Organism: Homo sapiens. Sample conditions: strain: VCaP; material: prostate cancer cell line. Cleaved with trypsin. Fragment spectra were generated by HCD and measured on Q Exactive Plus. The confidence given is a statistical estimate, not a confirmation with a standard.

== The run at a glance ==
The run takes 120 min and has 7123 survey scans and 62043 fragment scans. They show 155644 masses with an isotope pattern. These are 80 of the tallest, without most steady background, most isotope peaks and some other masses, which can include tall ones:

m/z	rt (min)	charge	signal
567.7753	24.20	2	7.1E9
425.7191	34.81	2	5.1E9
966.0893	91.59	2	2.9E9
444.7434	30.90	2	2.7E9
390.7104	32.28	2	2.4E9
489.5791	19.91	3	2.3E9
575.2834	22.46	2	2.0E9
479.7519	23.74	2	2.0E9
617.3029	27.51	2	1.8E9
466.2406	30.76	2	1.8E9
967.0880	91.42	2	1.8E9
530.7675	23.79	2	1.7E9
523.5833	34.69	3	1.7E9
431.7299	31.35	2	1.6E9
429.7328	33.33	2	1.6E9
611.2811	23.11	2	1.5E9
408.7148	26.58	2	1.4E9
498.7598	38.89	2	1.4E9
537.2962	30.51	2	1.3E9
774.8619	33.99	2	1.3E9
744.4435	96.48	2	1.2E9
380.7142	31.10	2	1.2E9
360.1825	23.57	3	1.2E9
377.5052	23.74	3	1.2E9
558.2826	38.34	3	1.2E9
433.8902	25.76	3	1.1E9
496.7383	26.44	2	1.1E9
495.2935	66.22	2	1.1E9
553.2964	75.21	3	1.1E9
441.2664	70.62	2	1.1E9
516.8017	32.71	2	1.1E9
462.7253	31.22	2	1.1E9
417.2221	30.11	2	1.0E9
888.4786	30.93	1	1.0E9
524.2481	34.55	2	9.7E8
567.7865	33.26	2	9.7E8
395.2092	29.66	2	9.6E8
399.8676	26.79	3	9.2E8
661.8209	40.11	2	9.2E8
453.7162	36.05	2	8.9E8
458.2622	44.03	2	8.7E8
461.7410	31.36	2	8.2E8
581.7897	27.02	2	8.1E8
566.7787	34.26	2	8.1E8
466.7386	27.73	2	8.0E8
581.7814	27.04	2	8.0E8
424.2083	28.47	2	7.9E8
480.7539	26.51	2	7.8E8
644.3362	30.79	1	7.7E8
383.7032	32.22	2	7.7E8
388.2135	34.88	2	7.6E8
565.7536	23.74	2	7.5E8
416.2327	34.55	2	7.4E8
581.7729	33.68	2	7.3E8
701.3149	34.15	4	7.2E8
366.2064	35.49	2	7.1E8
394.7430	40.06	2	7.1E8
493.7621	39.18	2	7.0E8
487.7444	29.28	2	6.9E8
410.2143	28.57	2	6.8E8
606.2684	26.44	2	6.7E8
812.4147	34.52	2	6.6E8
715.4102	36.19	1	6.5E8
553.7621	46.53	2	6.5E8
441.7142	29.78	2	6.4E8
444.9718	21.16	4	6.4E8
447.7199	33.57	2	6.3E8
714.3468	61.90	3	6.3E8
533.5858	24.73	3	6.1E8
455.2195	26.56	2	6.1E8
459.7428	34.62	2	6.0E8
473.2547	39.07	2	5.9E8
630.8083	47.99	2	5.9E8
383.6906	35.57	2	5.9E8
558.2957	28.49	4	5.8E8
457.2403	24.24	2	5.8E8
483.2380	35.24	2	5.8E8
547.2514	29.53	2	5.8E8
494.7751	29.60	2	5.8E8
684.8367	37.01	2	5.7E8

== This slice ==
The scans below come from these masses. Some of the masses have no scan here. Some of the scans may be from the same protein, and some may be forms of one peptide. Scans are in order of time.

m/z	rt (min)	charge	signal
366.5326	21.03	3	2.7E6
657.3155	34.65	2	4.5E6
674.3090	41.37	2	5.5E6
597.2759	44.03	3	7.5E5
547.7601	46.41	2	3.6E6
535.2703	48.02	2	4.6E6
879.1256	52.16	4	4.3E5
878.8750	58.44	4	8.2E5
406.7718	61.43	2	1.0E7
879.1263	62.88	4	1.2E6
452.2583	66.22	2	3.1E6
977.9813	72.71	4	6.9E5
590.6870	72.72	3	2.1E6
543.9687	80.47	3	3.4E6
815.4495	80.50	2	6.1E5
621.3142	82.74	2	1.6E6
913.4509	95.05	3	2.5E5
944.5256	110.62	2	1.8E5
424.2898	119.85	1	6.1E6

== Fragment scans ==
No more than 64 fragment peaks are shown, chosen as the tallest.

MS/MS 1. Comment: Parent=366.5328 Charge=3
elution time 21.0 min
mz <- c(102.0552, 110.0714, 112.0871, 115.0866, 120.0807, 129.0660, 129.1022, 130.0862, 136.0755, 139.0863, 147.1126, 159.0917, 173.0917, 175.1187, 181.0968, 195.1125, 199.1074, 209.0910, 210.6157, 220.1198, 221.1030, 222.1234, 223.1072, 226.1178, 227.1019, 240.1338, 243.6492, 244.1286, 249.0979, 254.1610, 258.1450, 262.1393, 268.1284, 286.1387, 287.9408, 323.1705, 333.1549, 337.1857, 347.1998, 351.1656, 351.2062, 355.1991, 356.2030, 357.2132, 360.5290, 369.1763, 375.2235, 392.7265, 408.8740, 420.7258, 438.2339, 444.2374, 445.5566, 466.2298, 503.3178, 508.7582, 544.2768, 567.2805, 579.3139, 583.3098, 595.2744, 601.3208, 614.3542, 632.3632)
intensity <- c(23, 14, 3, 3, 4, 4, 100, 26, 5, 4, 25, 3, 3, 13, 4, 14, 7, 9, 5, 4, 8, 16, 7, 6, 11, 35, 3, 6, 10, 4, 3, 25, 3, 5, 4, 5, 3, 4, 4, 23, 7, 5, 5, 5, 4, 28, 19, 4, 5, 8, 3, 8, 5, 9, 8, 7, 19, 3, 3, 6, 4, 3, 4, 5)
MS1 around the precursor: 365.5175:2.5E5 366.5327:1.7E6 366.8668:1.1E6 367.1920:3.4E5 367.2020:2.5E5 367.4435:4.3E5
Ranking:
1. EKE(-h2o)PEKLDK - weak
2. EKEPE(-h2o)KLDK - very weak
3. E(-h2o)KEPEKLDK - very weak
Protein: Splicing factor 3B subunit 2 (SF3B2, Q13435)
Annotation (best match): {"a1": 102.0552, "y1-H2O": 129.1022, "y1-NH3": 130.0862, "y1": 147.1126, "int. E(-h2o)P-CO": 181.0968, "int. PE-CO": 199.1074, "int. E(-h2o)P": 209.0910, "int. PE": 227.1019, "b2-H2O": 240.1338, "y4-NH3^2+": 243.6492, "y2-H2O": 244.1286, "b2": 258.1450, "y2": 262.1393, "int. KE(-h2o)P": 337.1857, "b3-H2O": 351.1656, "int. PEK": 355.1991, "y6-H2O^2+": 356.2030, "y3-H2O": 357.2132, "p-H2O^3+": 360.5290, "b3": 369.1763, "y3": 375.2235, "y7^2+": 420.7258, "a4": 438.2339, "b4": 466.2298, "y4": 503.3178, "a5": 567.2805, "int. PEKLD": 583.3098, "b5": 595.2744, "y5-H2O": 614.3542, "y5": 632.3632}

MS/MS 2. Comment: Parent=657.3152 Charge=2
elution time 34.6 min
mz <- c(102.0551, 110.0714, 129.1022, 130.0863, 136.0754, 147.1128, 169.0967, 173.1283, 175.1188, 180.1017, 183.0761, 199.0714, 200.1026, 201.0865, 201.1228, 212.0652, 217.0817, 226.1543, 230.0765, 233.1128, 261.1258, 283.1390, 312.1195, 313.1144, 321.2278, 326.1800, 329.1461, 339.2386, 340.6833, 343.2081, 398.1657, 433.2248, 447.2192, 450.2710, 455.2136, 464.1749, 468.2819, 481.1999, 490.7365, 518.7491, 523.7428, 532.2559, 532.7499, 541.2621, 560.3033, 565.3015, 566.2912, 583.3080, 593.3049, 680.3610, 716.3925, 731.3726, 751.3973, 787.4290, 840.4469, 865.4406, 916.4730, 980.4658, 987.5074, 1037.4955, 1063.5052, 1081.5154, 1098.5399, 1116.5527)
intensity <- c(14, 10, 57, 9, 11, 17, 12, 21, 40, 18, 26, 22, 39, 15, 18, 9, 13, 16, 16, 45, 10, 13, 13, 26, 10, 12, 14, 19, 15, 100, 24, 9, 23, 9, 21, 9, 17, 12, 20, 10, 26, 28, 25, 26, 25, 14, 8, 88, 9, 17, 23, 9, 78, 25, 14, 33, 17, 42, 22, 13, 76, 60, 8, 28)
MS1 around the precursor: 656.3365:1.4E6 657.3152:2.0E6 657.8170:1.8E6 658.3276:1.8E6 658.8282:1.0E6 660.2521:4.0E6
Ranking:
1. KPIEDPANDTVD - very strong
Protein: Catenin delta-1 (CTNND1, O60716)
Annotation: {"immonium E": 102.0551, "int. PA": 169.0967, "int. TV-CO": 173.1283, "int. DT-H2O": 199.0714, "int. TV": 201.1228, "int. DT": 217.0817, "b2": 226.1543, "int. ND": 230.0765, "y2": 233.1128, "int. PAN": 283.1390, "b3-H2O": 321.2278, "b3": 339.2386, "b6^2+": 340.6833, "int. DPAN": 398.1657, "b8^2+": 433.2248, "b4-H2O": 450.2710, "int. PIED": 455.2136, "b4": 468.2819, "b9^2+": 490.7365, "b10-H2O^2+": 532.2559, "b10-NH3^2+": 532.7499, "b10^2+": 541.2621, "b5-H2O": 565.3015, "b5": 583.3080, "b6": 680.3610, "b7": 751.3973, "b8": 865.4406, "b9": 980.4658, "b10-H2O": 1063.5052, "b10": 1081.5154}

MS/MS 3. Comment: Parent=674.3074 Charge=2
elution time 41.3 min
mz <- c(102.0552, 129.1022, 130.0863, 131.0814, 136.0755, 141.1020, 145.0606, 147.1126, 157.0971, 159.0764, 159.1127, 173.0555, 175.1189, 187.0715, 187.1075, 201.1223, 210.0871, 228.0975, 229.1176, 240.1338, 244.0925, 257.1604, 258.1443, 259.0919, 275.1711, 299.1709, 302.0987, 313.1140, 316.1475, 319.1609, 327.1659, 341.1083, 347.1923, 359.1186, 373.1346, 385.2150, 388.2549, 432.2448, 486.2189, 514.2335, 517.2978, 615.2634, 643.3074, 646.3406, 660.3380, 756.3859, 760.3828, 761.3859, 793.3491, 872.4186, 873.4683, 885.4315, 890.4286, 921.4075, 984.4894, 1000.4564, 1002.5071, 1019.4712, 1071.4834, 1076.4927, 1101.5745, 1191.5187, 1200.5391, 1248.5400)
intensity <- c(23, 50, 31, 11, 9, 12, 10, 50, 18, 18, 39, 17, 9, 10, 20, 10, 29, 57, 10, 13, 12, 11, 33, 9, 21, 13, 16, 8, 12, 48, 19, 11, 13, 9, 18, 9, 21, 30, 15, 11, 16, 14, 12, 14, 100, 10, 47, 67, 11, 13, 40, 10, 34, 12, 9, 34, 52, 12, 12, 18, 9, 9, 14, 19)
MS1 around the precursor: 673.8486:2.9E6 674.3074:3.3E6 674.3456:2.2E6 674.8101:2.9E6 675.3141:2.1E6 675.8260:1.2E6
Ranking:
1. VGN(deam)GEETPMIGDK - very strong
Protein: Peptidyl-prolyl cis-trans isomerase FKBP5 (FKBP5, Q13451)
Annotation: {"immonium E": 102.0552, "a2": 129.1022, "y1-NH3": 130.0863, "y1": 147.1126, "b2": 157.0971, "int. N(deam)GE": 302.0987, "y3": 319.1609, "int. GN(deam)GE": 359.1186, "y4": 432.2448, "int. PMIGD": 514.2335, "y6-NH3": 643.3074, "y6": 660.3380, "y7": 761.3859, "y8-H2O": 872.4186, "y8": 890.4286, "y9": 1019.4712, "y10": 1076.4927, "y11": 1191.5187, "y12": 1248.5400}

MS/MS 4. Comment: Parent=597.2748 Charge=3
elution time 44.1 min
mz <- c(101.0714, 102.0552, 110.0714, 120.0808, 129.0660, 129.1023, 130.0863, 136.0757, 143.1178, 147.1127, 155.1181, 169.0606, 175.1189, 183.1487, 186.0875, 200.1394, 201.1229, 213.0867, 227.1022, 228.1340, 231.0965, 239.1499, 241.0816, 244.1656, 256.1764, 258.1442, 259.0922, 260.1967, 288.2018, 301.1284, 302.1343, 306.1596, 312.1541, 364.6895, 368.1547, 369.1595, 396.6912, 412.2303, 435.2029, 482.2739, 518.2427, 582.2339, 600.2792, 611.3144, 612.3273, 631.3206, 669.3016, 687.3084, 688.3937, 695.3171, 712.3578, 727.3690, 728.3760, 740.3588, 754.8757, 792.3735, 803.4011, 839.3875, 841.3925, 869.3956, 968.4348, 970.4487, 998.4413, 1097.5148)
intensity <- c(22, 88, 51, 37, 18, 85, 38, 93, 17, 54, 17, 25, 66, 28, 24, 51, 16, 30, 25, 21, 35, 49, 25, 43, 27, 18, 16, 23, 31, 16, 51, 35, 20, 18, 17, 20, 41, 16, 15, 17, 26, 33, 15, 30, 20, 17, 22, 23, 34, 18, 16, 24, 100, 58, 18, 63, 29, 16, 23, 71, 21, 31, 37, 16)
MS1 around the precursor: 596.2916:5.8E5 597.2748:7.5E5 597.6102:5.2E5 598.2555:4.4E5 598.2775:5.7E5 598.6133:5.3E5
Ranking:
1. VRPEEEEEPLM(ox)EMR - moderate
2. VRPEEEEEPLMEM(ox)R - very weak
Protein: GPI ethanolamine phosphate transferase 3, catalytic subunit (PIGO, Q8TEQ8)
Annotation (best match): {"immonium E": 102.0552, "b2-NH3^2+": 120.0808, "y1": 175.1189, "b2-NH3": 239.1499, "b2": 256.1764, "y2": 306.1596, "y6-CH4SO^2+": 364.6895, "y6^2+": 396.6912, "y3": 435.2029, "b4": 482.2739, "y4-CH4SO": 518.2427, "y4": 582.2339, "b5": 611.3144, "y5-CH4SO": 631.3206, "b11-H2O^2+": 669.3016, "y5": 695.3171, "a6": 712.3578, "y6-CH4SO": 728.3760, "b6": 740.3588, "y6": 792.3735, "b7": 869.3956, "a8": 970.4487, "b8": 998.4413}

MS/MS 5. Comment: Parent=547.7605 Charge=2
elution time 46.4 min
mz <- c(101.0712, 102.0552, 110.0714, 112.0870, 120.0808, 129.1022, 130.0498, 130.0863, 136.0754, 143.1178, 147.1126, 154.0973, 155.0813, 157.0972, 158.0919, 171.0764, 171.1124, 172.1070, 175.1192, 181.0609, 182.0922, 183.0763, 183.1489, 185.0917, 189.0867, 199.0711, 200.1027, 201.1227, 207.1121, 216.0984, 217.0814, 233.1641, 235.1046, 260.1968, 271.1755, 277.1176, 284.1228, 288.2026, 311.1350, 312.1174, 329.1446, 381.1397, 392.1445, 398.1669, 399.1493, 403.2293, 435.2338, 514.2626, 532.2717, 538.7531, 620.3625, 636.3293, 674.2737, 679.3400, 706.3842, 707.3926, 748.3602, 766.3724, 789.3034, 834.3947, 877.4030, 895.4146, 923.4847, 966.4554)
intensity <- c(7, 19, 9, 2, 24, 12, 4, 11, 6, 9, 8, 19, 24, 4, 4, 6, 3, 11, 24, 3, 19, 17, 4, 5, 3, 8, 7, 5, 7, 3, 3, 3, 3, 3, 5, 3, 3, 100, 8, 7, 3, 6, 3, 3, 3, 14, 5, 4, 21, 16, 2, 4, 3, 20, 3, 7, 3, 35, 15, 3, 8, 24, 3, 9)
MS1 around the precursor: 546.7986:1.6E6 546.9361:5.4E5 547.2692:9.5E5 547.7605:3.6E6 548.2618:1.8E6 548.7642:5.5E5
Ranking:
1. QAESFEDLR - very strong
Protein: THO complex subunit 2 (THOC2, Q8NI27)
Annotation: {"a1": 101.0712, "immonium E": 102.0552, "immonium R-NH3": 112.0870, "immonium F": 120.0808, "y1-NH3": 158.0919, "a2": 172.1070, "y1": 175.1192, "b2-H2O": 182.0922, "b2-NH3": 183.0763, "int. ES-CO": 189.0867, "int. ES-H2O": 199.0711, "b2": 200.1027, "int. ES": 217.0814, "y2-NH3": 271.1755, "int. FE": 277.1176, "y2": 288.2026, "b3-H2O": 311.1350, "b3-NH3": 312.1174, "b3": 329.1446, "int. FED": 392.1445, "b4-H2O": 398.1669, "b4-NH3": 399.1493, "y3": 403.2293, "y4-H2O": 514.2626, "y4": 532.2717, "p-H2O^2+": 538.7531, "b6-H2O": 674.2737, "y5": 679.3400, "y6-H2O": 748.3602, "y6": 766.3724, "b7-H2O": 789.3034, "y7-H2O": 877.4030, "y7": 895.4146, "y8": 966.4554}

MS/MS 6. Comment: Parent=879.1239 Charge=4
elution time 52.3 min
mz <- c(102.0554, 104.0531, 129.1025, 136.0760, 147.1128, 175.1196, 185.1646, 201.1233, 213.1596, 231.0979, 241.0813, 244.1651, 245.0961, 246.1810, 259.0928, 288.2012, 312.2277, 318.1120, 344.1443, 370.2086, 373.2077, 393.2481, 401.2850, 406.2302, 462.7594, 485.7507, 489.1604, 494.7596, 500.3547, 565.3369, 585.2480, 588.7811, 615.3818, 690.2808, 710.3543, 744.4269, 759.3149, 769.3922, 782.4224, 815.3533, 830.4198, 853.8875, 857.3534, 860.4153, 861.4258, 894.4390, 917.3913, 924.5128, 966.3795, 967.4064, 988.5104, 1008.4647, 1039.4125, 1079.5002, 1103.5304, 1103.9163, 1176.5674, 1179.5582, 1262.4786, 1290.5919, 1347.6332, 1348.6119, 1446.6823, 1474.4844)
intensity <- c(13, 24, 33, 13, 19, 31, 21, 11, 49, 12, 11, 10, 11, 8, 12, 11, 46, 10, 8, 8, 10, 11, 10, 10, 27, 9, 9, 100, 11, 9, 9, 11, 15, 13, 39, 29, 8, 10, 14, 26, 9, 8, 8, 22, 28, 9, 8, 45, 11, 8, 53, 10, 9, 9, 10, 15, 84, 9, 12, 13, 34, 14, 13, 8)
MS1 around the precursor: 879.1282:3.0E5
Ranking:
1. EEADGNKMEEEEGAKGEDEEMADPM(ox)EDVIIR via the M+2 peak - strong
Protein: RRP12-like protein (RRP12, Q5JTH9)
Annotation: {"a1": 102.0554, "immonium M": 104.0531, "y1": 175.1196, "a2": 231.0979, "b2-H2O": 241.0813, "b2": 259.0928, "y2": 288.2012, "int. MAD": 318.1120, "int. EDV": 344.1443, "y3": 401.2850, "y8-CH4SO^2+": 462.7594, "y8-H2O^2+": 485.7507, "y8^2+": 494.7596, "y4": 500.3547, "y5": 615.3818, "y6": 744.4269, "b15-H2O^2+": 815.3533, "b8-H2O": 857.3534, "b17^2+": 917.3913, "y8-CH4SO": 924.5128, "b26^3+": 966.3795, "y8": 988.5104, "b19^2+": 1039.4125, "y9": 1103.5304, "b20^2+": 1103.9163, "b11": 1262.4786}

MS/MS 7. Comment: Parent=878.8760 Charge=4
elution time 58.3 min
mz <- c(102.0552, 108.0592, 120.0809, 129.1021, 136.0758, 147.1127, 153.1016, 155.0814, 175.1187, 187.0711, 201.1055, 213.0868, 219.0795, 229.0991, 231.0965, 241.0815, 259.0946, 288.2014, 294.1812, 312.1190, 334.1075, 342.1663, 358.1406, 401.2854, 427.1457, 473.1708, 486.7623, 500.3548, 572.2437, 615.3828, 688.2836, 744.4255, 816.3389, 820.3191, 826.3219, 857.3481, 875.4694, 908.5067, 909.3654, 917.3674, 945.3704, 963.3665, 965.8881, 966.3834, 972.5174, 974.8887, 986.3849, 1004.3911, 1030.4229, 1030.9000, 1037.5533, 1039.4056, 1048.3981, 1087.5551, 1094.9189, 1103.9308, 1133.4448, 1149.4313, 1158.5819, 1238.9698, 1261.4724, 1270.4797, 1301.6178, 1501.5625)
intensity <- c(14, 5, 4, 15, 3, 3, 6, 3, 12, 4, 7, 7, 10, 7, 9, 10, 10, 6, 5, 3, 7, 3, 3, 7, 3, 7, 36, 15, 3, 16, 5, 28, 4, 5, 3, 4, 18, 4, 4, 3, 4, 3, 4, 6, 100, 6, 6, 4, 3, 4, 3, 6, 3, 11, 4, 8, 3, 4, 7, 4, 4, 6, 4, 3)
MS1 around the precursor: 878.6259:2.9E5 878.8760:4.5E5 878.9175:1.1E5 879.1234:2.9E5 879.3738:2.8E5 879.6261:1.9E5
Ranking:
1. EEADGNKMEEEEGAKGEDEEM(ox)ADPMEDVIIR via the M+1 peak - very strong
Protein: RRP12-like protein (RRP12, Q5JTH9)
Annotation: {"a1": 102.0552, "y1": 175.1187, "int. AD": 187.0711, "int. PM-CO": 201.1055, "int. DP": 213.0868, "int. M(ox)A": 219.0795, "int. PM": 229.0991, "a2": 231.0965, "b2-H2O": 241.0815, "b2": 259.0946, "y2": 288.2014, "b3-H2O": 312.1190, "int. M(ox)AD": 334.1075, "int. PME": 358.1406, "y3": 401.2854, "b4-H2O": 427.1457, "int. DPME": 473.1708, "y8^2+": 486.7623, "y4": 500.3548, "y5": 615.3828, "y6": 744.4255, "b8-H2O": 857.3481, "y7": 875.4694, "b17^2+": 917.3674, "b18-H2O^2+": 965.8881, "b26^3+": 966.3834, "y8": 972.5174, "b18^2+": 974.8887, "b9-H2O": 986.3849, "b9": 1004.3911, "b19-NH3^2+": 1030.9000, "b19^2+": 1039.4056, "y9": 1087.5551, "b20-H2O^2+": 1094.9189, "b20^2+": 1103.9308, "b10": 1133.4448, "y10": 1158.5819, "b23-H2O^2+": 1261.4724, "b23^2+": 1270.4797, "b14-H2O": 1501.5625}

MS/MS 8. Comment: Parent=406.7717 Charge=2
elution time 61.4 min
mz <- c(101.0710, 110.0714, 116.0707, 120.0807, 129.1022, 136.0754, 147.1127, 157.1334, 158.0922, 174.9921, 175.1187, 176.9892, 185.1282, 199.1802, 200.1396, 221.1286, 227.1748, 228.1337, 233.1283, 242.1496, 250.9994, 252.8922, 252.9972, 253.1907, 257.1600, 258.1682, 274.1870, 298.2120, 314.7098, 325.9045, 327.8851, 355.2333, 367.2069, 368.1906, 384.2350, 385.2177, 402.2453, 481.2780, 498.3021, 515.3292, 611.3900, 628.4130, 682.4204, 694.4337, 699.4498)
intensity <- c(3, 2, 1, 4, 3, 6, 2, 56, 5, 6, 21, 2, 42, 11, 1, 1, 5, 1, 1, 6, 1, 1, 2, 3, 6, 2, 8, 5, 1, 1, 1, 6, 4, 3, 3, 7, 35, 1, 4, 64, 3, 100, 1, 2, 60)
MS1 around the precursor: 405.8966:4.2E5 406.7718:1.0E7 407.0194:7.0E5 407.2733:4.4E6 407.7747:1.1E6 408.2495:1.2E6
Ranking:
1. LALLQVR - very strong
Protein: Hexokinase-1 (HK1, P19367) (or a close relative)
Annotation: {"immonium Q": 101.0710, "a2": 157.1334, "y1-NH3": 158.0922, "y1": 175.1187, "b2": 185.1282, "int. LL-CO": 199.1802, "int. QV-CO": 200.1396, "int. LL": 227.1748, "int. QV": 228.1337, "int. LQ": 242.1496, "y2-NH3": 257.1600, "y4^2+": 258.1682, "y2": 274.1870, "b3": 298.2120, "y5^2+": 314.7098, "int. LLQ": 355.2333, "y3-H2O": 384.2350, "y3-NH3": 385.2177, "y3": 402.2453, "y4-NH3": 498.3021, "y4": 515.3292, "y5-NH3": 611.3900, "y5": 628.4130, "y6-NH3": 682.4204, "y6": 699.4498}

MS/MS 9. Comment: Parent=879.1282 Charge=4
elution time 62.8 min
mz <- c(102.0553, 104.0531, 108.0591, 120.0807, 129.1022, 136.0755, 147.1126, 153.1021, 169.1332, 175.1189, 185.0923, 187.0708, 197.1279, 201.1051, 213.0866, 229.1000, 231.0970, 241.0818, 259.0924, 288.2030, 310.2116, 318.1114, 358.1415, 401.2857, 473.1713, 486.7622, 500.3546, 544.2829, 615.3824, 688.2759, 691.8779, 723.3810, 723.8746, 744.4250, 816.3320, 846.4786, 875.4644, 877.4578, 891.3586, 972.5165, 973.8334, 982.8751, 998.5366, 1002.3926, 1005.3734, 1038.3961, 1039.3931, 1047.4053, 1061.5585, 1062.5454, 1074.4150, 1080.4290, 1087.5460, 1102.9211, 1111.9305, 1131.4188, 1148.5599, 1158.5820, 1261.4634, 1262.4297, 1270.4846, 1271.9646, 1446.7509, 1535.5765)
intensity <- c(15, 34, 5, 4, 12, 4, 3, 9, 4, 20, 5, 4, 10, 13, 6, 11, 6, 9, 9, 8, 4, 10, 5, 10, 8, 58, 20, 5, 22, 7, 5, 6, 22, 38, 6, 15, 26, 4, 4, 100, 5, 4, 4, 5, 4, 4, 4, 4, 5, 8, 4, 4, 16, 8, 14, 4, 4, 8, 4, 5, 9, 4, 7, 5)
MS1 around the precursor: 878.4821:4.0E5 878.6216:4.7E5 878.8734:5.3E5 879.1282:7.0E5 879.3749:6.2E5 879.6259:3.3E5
Ranking:
1. EEADGNKM(ox)EEEEGAKGEDEEMADPMEDVIIR via the M+2 peak - very strong
Protein: RRP12-like protein (RRP12, Q5JTH9)
Annotation: {"a1": 102.0553, "immonium M": 104.0531, "y1": 175.1189, "int. DP-CO": 185.0923, "int. AD": 187.0708, "int. PM-CO": 201.1051, "int. DP": 213.0866, "int. PM": 229.1000, "a2": 231.0970, "b2-H2O": 241.0818, "b2": 259.0924, "y2": 288.2030, "int. MAD": 318.1114, "int. PME": 358.1415, "y3": 401.2857, "int. DPME": 473.1713, "y8^2+": 486.7622, "y4": 500.3546, "y5": 615.3824, "y6": 744.4250, "y7": 875.4644, "b8": 891.3586, "y8": 972.5165, "b9-H2O": 1002.3926, "b19-H2O^2+": 1038.3961, "b19^2+": 1047.4053, "y9": 1087.5460, "b20-H2O^2+": 1102.9211, "b20^2+": 1111.9305, "b10-H2O": 1131.4188, "y10": 1158.5820, "b11-NH3": 1261.4634, "b23^2+": 1270.4846, "b14": 1535.5765}

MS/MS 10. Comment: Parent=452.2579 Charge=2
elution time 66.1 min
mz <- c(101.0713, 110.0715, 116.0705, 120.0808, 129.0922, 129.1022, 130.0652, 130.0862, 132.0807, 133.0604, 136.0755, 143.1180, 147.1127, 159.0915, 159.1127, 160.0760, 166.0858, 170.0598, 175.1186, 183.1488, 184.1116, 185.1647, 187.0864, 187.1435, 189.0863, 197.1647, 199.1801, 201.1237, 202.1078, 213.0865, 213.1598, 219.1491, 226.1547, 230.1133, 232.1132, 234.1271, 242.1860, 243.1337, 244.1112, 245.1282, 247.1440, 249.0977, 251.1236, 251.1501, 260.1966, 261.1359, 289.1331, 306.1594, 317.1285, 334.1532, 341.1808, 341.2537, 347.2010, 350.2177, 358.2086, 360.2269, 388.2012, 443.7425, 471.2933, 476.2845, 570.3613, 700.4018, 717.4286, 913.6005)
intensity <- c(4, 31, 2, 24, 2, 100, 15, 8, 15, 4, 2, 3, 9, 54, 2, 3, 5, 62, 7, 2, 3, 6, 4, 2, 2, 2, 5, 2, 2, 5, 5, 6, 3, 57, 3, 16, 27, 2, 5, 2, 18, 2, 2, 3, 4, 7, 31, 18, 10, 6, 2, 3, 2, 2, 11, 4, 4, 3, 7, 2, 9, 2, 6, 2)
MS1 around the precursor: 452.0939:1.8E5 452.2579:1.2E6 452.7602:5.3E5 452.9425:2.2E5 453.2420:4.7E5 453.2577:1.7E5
Ranking:
1. WFVLKPN - very strong
Protein: Switch-associated protein 70 (SWAP70, Q9UH65)
Annotation: {"immonium F": 120.0808, "y1": 133.0604, "immonium W": 159.0915, "y2-NH3": 213.0865, "y2": 230.1133, "a2": 306.1594, "b2": 334.1532, "y3-NH3": 341.1808, "int. VLK": 341.2537, "y3": 358.2086, "int. FVL": 360.2269, "p-NH3^2+": 443.7425, "y4": 471.2933, "y5": 570.3613, "y6-NH3": 700.4018, "y6": 717.4286}

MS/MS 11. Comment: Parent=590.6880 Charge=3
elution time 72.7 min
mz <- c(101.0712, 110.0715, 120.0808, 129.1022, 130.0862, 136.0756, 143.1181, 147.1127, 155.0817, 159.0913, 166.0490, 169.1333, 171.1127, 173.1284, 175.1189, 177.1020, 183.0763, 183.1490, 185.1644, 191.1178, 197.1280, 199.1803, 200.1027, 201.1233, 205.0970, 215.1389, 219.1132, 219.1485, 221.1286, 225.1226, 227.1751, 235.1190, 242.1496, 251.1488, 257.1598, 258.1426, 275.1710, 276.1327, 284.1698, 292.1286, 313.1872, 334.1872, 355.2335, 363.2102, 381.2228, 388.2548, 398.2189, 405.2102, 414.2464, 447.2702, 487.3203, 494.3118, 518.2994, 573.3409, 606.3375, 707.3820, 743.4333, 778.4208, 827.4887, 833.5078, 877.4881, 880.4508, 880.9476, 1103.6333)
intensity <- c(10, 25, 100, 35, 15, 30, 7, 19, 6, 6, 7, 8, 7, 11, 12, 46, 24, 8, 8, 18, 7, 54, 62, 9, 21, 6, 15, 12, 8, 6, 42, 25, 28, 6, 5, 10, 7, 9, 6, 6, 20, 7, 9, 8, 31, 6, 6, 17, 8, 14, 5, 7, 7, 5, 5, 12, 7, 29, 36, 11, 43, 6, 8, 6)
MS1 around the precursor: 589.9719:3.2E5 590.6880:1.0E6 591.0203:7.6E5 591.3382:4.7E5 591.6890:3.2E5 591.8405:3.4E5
Ranking:
1. AQLILQYIPHVIPHK - very strong
Protein: Ubiquitin-protein ligase E3B (UBE3B, Q7Z3V4)
Annotation: {"immonium Q": 101.0712, "immonium H": 110.0715, "y1-H2O": 129.1022, "y1-NH3": 130.0862, "immonium Y": 136.0756, "y1": 147.1127, "b2-NH3": 183.0763, "y3^2+": 191.1178, "b2": 200.1027, "y2": 284.1698, "b3": 313.1872, "int. PHV": 334.1872, "int. QLI": 355.2335, "y3": 381.2228, "int. LQY": 405.2102, "y7^2+": 414.2464, "int. IPHV": 447.2702, "y4": 494.3118, "int. ILQY": 518.2994, "y7": 827.4887, "y9": 1103.6333}

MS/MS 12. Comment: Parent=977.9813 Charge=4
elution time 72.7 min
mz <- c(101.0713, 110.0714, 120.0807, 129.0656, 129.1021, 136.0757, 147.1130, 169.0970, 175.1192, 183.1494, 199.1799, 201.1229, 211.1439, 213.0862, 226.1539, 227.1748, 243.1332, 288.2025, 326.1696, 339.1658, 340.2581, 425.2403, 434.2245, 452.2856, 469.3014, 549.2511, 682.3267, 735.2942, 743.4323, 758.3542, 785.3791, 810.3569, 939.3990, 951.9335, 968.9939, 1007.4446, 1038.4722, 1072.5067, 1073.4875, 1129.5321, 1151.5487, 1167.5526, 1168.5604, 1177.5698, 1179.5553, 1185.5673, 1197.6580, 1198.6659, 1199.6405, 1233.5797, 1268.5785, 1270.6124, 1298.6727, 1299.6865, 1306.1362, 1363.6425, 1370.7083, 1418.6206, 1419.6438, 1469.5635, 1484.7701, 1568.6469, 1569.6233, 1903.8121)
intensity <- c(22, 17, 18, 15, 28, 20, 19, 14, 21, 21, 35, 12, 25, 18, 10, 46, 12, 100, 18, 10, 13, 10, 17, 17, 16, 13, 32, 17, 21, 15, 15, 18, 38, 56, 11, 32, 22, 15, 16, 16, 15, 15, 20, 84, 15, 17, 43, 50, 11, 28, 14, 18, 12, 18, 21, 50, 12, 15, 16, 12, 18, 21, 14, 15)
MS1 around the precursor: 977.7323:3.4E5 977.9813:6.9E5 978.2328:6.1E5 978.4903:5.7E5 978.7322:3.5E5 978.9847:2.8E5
Ranking:
1. LLLEGQGESGGGSLGAQPLLQPSHYGQSGISMSHMDLR via the M+1 peak - weak
2. LLLEGQGESGGGSLGAQ(deam)PLLQPSHYGQSGISMSHMDLR - very weak
Protein: Signal transducer and activator of transcription 6 (STAT6, P42226)
Annotation (best match): {"immonium Q": 101.0713, "immonium H": 110.0714, "int. GA": 129.0656, "immonium Y": 136.0757, "y1": 175.1192, "int. PL-CO": 183.1494, "a2": 199.1799, "int. SL": 201.1229, "int. PL": 211.1439, "b2": 227.1748, "int. LE": 243.1332, "y2": 288.2025, "b3": 340.2581, "int. QPLL": 452.2856, "b4": 469.3014, "y6": 758.3542, "y21^3+": 785.3791, "y17^2+": 951.9335, "y18-NH3^2+": 1007.4446, "y19^2+": 1072.5067, "y10-NH3": 1129.5321, "b13-H2O": 1167.5526, "b13-NH3": 1168.5604, "y21^2+": 1177.5698, "b13": 1185.5673, "y11": 1233.5797, "b14": 1298.6727, "b14 iso1": 1299.6865}

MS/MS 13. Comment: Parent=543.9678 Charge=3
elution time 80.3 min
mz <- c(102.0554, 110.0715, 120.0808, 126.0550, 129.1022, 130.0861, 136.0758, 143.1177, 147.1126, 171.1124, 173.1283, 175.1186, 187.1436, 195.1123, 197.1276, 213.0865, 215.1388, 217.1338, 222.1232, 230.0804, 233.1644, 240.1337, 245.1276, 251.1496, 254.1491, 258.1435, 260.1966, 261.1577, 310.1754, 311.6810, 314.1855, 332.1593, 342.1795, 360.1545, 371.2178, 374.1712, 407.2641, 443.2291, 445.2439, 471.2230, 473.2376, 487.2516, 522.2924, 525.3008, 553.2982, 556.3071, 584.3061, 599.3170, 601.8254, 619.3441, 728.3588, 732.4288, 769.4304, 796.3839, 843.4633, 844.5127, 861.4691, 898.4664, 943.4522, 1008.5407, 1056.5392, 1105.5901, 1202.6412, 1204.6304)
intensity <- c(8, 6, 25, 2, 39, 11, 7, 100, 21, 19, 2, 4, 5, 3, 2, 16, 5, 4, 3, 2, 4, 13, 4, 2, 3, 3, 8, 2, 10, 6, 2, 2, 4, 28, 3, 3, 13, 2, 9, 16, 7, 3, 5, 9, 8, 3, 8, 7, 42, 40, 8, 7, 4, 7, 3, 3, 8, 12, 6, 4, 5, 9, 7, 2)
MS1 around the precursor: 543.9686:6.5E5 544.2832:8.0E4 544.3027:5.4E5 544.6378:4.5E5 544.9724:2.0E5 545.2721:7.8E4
Ranking:
1. GIEKPPFELPDFIK - very strong
Protein: Splicing factor 3B subunit 2 (SF3B2, Q13435)
Annotation: {"immonium E": 102.0554, "immonium F": 120.0808, "y1-H2O": 129.1022, "y1-NH3": 130.0861, "a2": 143.1177, "y1": 147.1126, "b2": 171.1124, "int. PP": 195.1123, "int. PD": 213.0865, "int. PF-CO": 217.1338, "int. FI-CO": 233.1644, "int. EK-H2O": 240.1337, "int. PF": 245.1276, "b5-H2O^2+": 254.1491, "int. EK": 258.1435, "y2": 260.1966, "int. FI": 261.1577, "y5^2+": 310.1754, "b6^2+": 311.6810, "int. PPF": 342.1795, "int. PDF": 360.1545, "int. PFE": 374.1712, "y3": 407.2641, "int. PPFE": 471.2230, "int. LPDF": 473.2376, "int. PFEL": 487.2516, "y4": 522.2924, "b5": 525.3008, "y9^2+": 553.2982, "int. PPFEL": 584.3061, "y10^2+": 601.8254, "y5": 619.3441, "y6": 732.4288, "b7": 769.4304, "y7-H2O": 843.4633, "y7": 861.4691, "b8": 898.4664, "y8": 1008.5407, "y9": 1105.5901, "y10": 1202.6412}

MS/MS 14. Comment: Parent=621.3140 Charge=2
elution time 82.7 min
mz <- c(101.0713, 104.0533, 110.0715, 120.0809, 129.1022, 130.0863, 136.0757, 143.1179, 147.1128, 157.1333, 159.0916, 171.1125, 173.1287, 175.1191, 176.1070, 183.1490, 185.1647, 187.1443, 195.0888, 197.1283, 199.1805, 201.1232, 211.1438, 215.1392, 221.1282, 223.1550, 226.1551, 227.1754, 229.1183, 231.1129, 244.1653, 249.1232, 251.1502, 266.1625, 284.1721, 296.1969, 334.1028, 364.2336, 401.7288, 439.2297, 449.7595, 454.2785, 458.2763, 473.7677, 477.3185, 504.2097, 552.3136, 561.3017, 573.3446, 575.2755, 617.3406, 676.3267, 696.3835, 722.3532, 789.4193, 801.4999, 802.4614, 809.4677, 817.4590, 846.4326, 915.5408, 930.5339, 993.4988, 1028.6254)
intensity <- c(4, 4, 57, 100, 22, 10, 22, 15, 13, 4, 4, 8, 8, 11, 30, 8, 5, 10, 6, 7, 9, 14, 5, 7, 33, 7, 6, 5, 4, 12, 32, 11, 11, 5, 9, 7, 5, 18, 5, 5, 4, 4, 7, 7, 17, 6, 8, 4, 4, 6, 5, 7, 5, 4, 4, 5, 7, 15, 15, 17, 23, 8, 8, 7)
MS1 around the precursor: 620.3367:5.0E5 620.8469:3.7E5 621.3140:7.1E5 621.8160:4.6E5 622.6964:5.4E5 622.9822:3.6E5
Ranking:
1. FTFGLDW(diox)VPK - strong
Protein: Ubiquitin carboxyl-terminal hydrolase 5 (USP5, P45974) (or a close relative)
Annotation: {"immonium F": 120.0809, "y1-H2O": 129.1022, "y1-NH3": 130.0863, "y1": 147.1128, "immonium W": 159.0916, "a2": 221.1282, "y2-H2O": 226.1551, "b2-H2O": 231.1129, "y2": 244.1653, "b2": 249.1232, "int. GLDW(diox)": 504.2097, "y4": 561.3017, "y5": 676.3267, "y6": 789.4193, "y7": 846.4326, "y8": 993.4988}

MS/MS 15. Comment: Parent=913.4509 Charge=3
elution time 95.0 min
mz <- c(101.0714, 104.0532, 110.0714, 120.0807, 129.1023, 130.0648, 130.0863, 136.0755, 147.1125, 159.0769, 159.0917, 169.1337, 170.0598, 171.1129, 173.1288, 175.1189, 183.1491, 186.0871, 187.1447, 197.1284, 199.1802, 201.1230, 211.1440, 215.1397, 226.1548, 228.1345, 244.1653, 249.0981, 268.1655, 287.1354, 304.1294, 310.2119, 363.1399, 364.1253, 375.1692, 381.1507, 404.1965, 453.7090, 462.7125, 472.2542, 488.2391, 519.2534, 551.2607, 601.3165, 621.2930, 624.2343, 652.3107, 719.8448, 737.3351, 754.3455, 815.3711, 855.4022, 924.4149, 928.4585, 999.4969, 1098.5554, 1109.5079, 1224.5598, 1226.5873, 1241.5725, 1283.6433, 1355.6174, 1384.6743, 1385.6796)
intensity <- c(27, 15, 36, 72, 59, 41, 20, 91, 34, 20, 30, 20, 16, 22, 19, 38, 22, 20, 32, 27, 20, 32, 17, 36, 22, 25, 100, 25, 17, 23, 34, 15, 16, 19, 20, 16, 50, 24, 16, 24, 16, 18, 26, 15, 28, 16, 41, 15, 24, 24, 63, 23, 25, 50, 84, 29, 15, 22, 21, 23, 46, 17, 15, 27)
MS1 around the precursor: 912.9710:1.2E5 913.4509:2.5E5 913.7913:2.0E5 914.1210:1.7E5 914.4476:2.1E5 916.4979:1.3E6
Ranking:
1. QHDPYITSIADLTGQVALYTFC(cam)PK - strong
Protein: mRNA-decapping enzyme 1A (DCP1A, Q9NPI6)
Annotation: {"a1": 101.0714, "immonium H": 110.0714, "immonium F": 120.0807, "y1-H2O": 129.1023, "y1-NH3": 130.0863, "immonium Y": 136.0755, "y1": 147.1125, "int. TG": 159.0769, "int. VA": 171.1129, "int. SI-CO": 173.1288, "int. GQ": 186.0871, "int. IT-CO": 187.1447, "int. IT-H2O": 197.1284, "int. SI": 201.1230, "int. IT": 215.1397, "y2-H2O": 226.1548, "int. QV": 228.1345, "y2": 244.1653, "b2-NH3": 249.0981, "int. TGQ": 287.1354, "b3-H2O": 363.1399, "b3-NH3": 364.1253, "b3": 381.1507, "y3": 404.1965, "b8-H2O^2+": 462.7125, "b9-H2O^2+": 519.2534, "y4": 551.2607, "b11^2+": 621.2930, "b5-NH3": 624.2343, "y5": 652.3107, "b13-NH3^2+": 719.8448, "b6-NH3": 737.3351, "b6": 754.3455, "y6": 815.3711, "b7": 855.4022, "b8-H2O": 924.4149, "y7": 928.4585, "y8": 999.4969, "y9": 1098.5554, "b10-NH3": 1109.5079, "b11-NH3": 1224.5598, "b11": 1241.5725, "y11": 1283.6433, "y12": 1384.6743}

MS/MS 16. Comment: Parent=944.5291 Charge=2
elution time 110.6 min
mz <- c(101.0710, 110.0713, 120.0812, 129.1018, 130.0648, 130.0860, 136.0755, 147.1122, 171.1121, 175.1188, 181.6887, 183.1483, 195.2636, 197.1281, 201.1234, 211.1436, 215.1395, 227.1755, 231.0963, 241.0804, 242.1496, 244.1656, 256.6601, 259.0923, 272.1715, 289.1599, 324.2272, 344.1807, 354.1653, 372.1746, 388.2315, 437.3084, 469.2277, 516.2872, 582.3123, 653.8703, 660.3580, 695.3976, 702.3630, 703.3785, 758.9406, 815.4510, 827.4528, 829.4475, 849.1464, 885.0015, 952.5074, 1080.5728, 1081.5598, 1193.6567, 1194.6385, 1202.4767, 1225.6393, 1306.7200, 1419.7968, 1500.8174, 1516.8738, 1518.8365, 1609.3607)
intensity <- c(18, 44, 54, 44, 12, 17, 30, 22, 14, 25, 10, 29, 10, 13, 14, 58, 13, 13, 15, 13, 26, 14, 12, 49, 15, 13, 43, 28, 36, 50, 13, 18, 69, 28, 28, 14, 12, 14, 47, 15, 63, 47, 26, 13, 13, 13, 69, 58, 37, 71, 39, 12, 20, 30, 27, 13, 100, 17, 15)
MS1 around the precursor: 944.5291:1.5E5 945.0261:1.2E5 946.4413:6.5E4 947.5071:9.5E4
Ranking:
1. (fo)-ETLPLLLQHLWQVNR - strong
Protein: MMS19 nucleotide excision repair protein homolog (MMS19, Q96T76)
Annotation: {"immonium Q": 101.0710, "immonium H": 110.0713, "y1": 175.1188, "int. LP-CO": 183.1483, "int. TL-H2O": 197.1281, "int. LP": 211.1436, "int. TL": 215.1395, "int. LL": 227.1755, "a2": 231.0963, "b2-H2O": 241.0804, "int. LQ": 242.1496, "b2": 259.0923, "y2": 289.1599, "int. LPL": 324.2272, "a3": 344.1807, "b3-H2O": 354.1653, "b3": 372.1746, "y3": 388.2315, "int. LPLL": 437.3084, "b4": 469.2277, "y4": 516.2872, "b5": 582.3123, "y10^2+": 653.8703, "b6": 695.3976, "y5": 702.3630, "y12^2+": 758.9406, "y6": 815.4510, "y7": 952.5074, "y8": 1080.5728, "y9": 1193.6567, "b12": 1500.8174, "y12": 1516.8738}

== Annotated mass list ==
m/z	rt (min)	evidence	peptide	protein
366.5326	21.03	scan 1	EKE(-h2o)PEKLDK (site uncertain)	SF3B2
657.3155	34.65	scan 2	KPIEDPANDTVD	CTNND1
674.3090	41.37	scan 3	VGN(deam)GEETPMIGDK	FKBP5
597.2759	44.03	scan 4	VRPEEEEEPLM(ox)EMR (site uncertain)	PIGO
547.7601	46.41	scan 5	QAESFEDLR	THOC2
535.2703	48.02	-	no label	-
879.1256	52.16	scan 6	EEADGNKMEEEEGAKGEDEEMADPM(ox)EDVIIR via the M+2 peak	RRP12
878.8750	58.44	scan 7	EEADGNKMEEEEGAKGEDEEM(ox)ADPMEDVIIR via the M+1 peak	RRP12
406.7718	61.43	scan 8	LALLQVR	HK1 (or a close relative)
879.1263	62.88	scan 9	EEADGNKM(ox)EEEEGAKGEDEEMADPMEDVIIR via the M+2 peak	RRP12
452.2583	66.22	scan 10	WFVLKPN	SWAP70
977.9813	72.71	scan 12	LLLEGQGESGGGSLGAQPLLQPSHYGQSGISMSHMDLR via the M+1 peak (uncertain)	STAT6
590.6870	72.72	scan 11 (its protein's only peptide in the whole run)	AQLILQYIPHVIPHK	UBE3B (rests on one peptide)
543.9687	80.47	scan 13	GIEKPPFELPDFIK	SF3B2
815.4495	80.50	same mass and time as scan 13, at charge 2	GIEKPPFELPDFIK	SF3B2
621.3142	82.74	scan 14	FTFGLDW(diox)VPK	USP5 (or a close relative)
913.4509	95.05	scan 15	QHDPYITSIADLTGQVALYTFC(cam)PK	DCP1A
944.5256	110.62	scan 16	(fo)-ETLPLLLQHLWQVNR	MMS19
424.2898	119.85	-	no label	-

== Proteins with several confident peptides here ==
- Scans 1 and 13: 2 peptides of Splicing factor 3B subunit 2 (SF3B2, Q13435). These scans cover residues 404-412 and 516-529 of its 895 residues.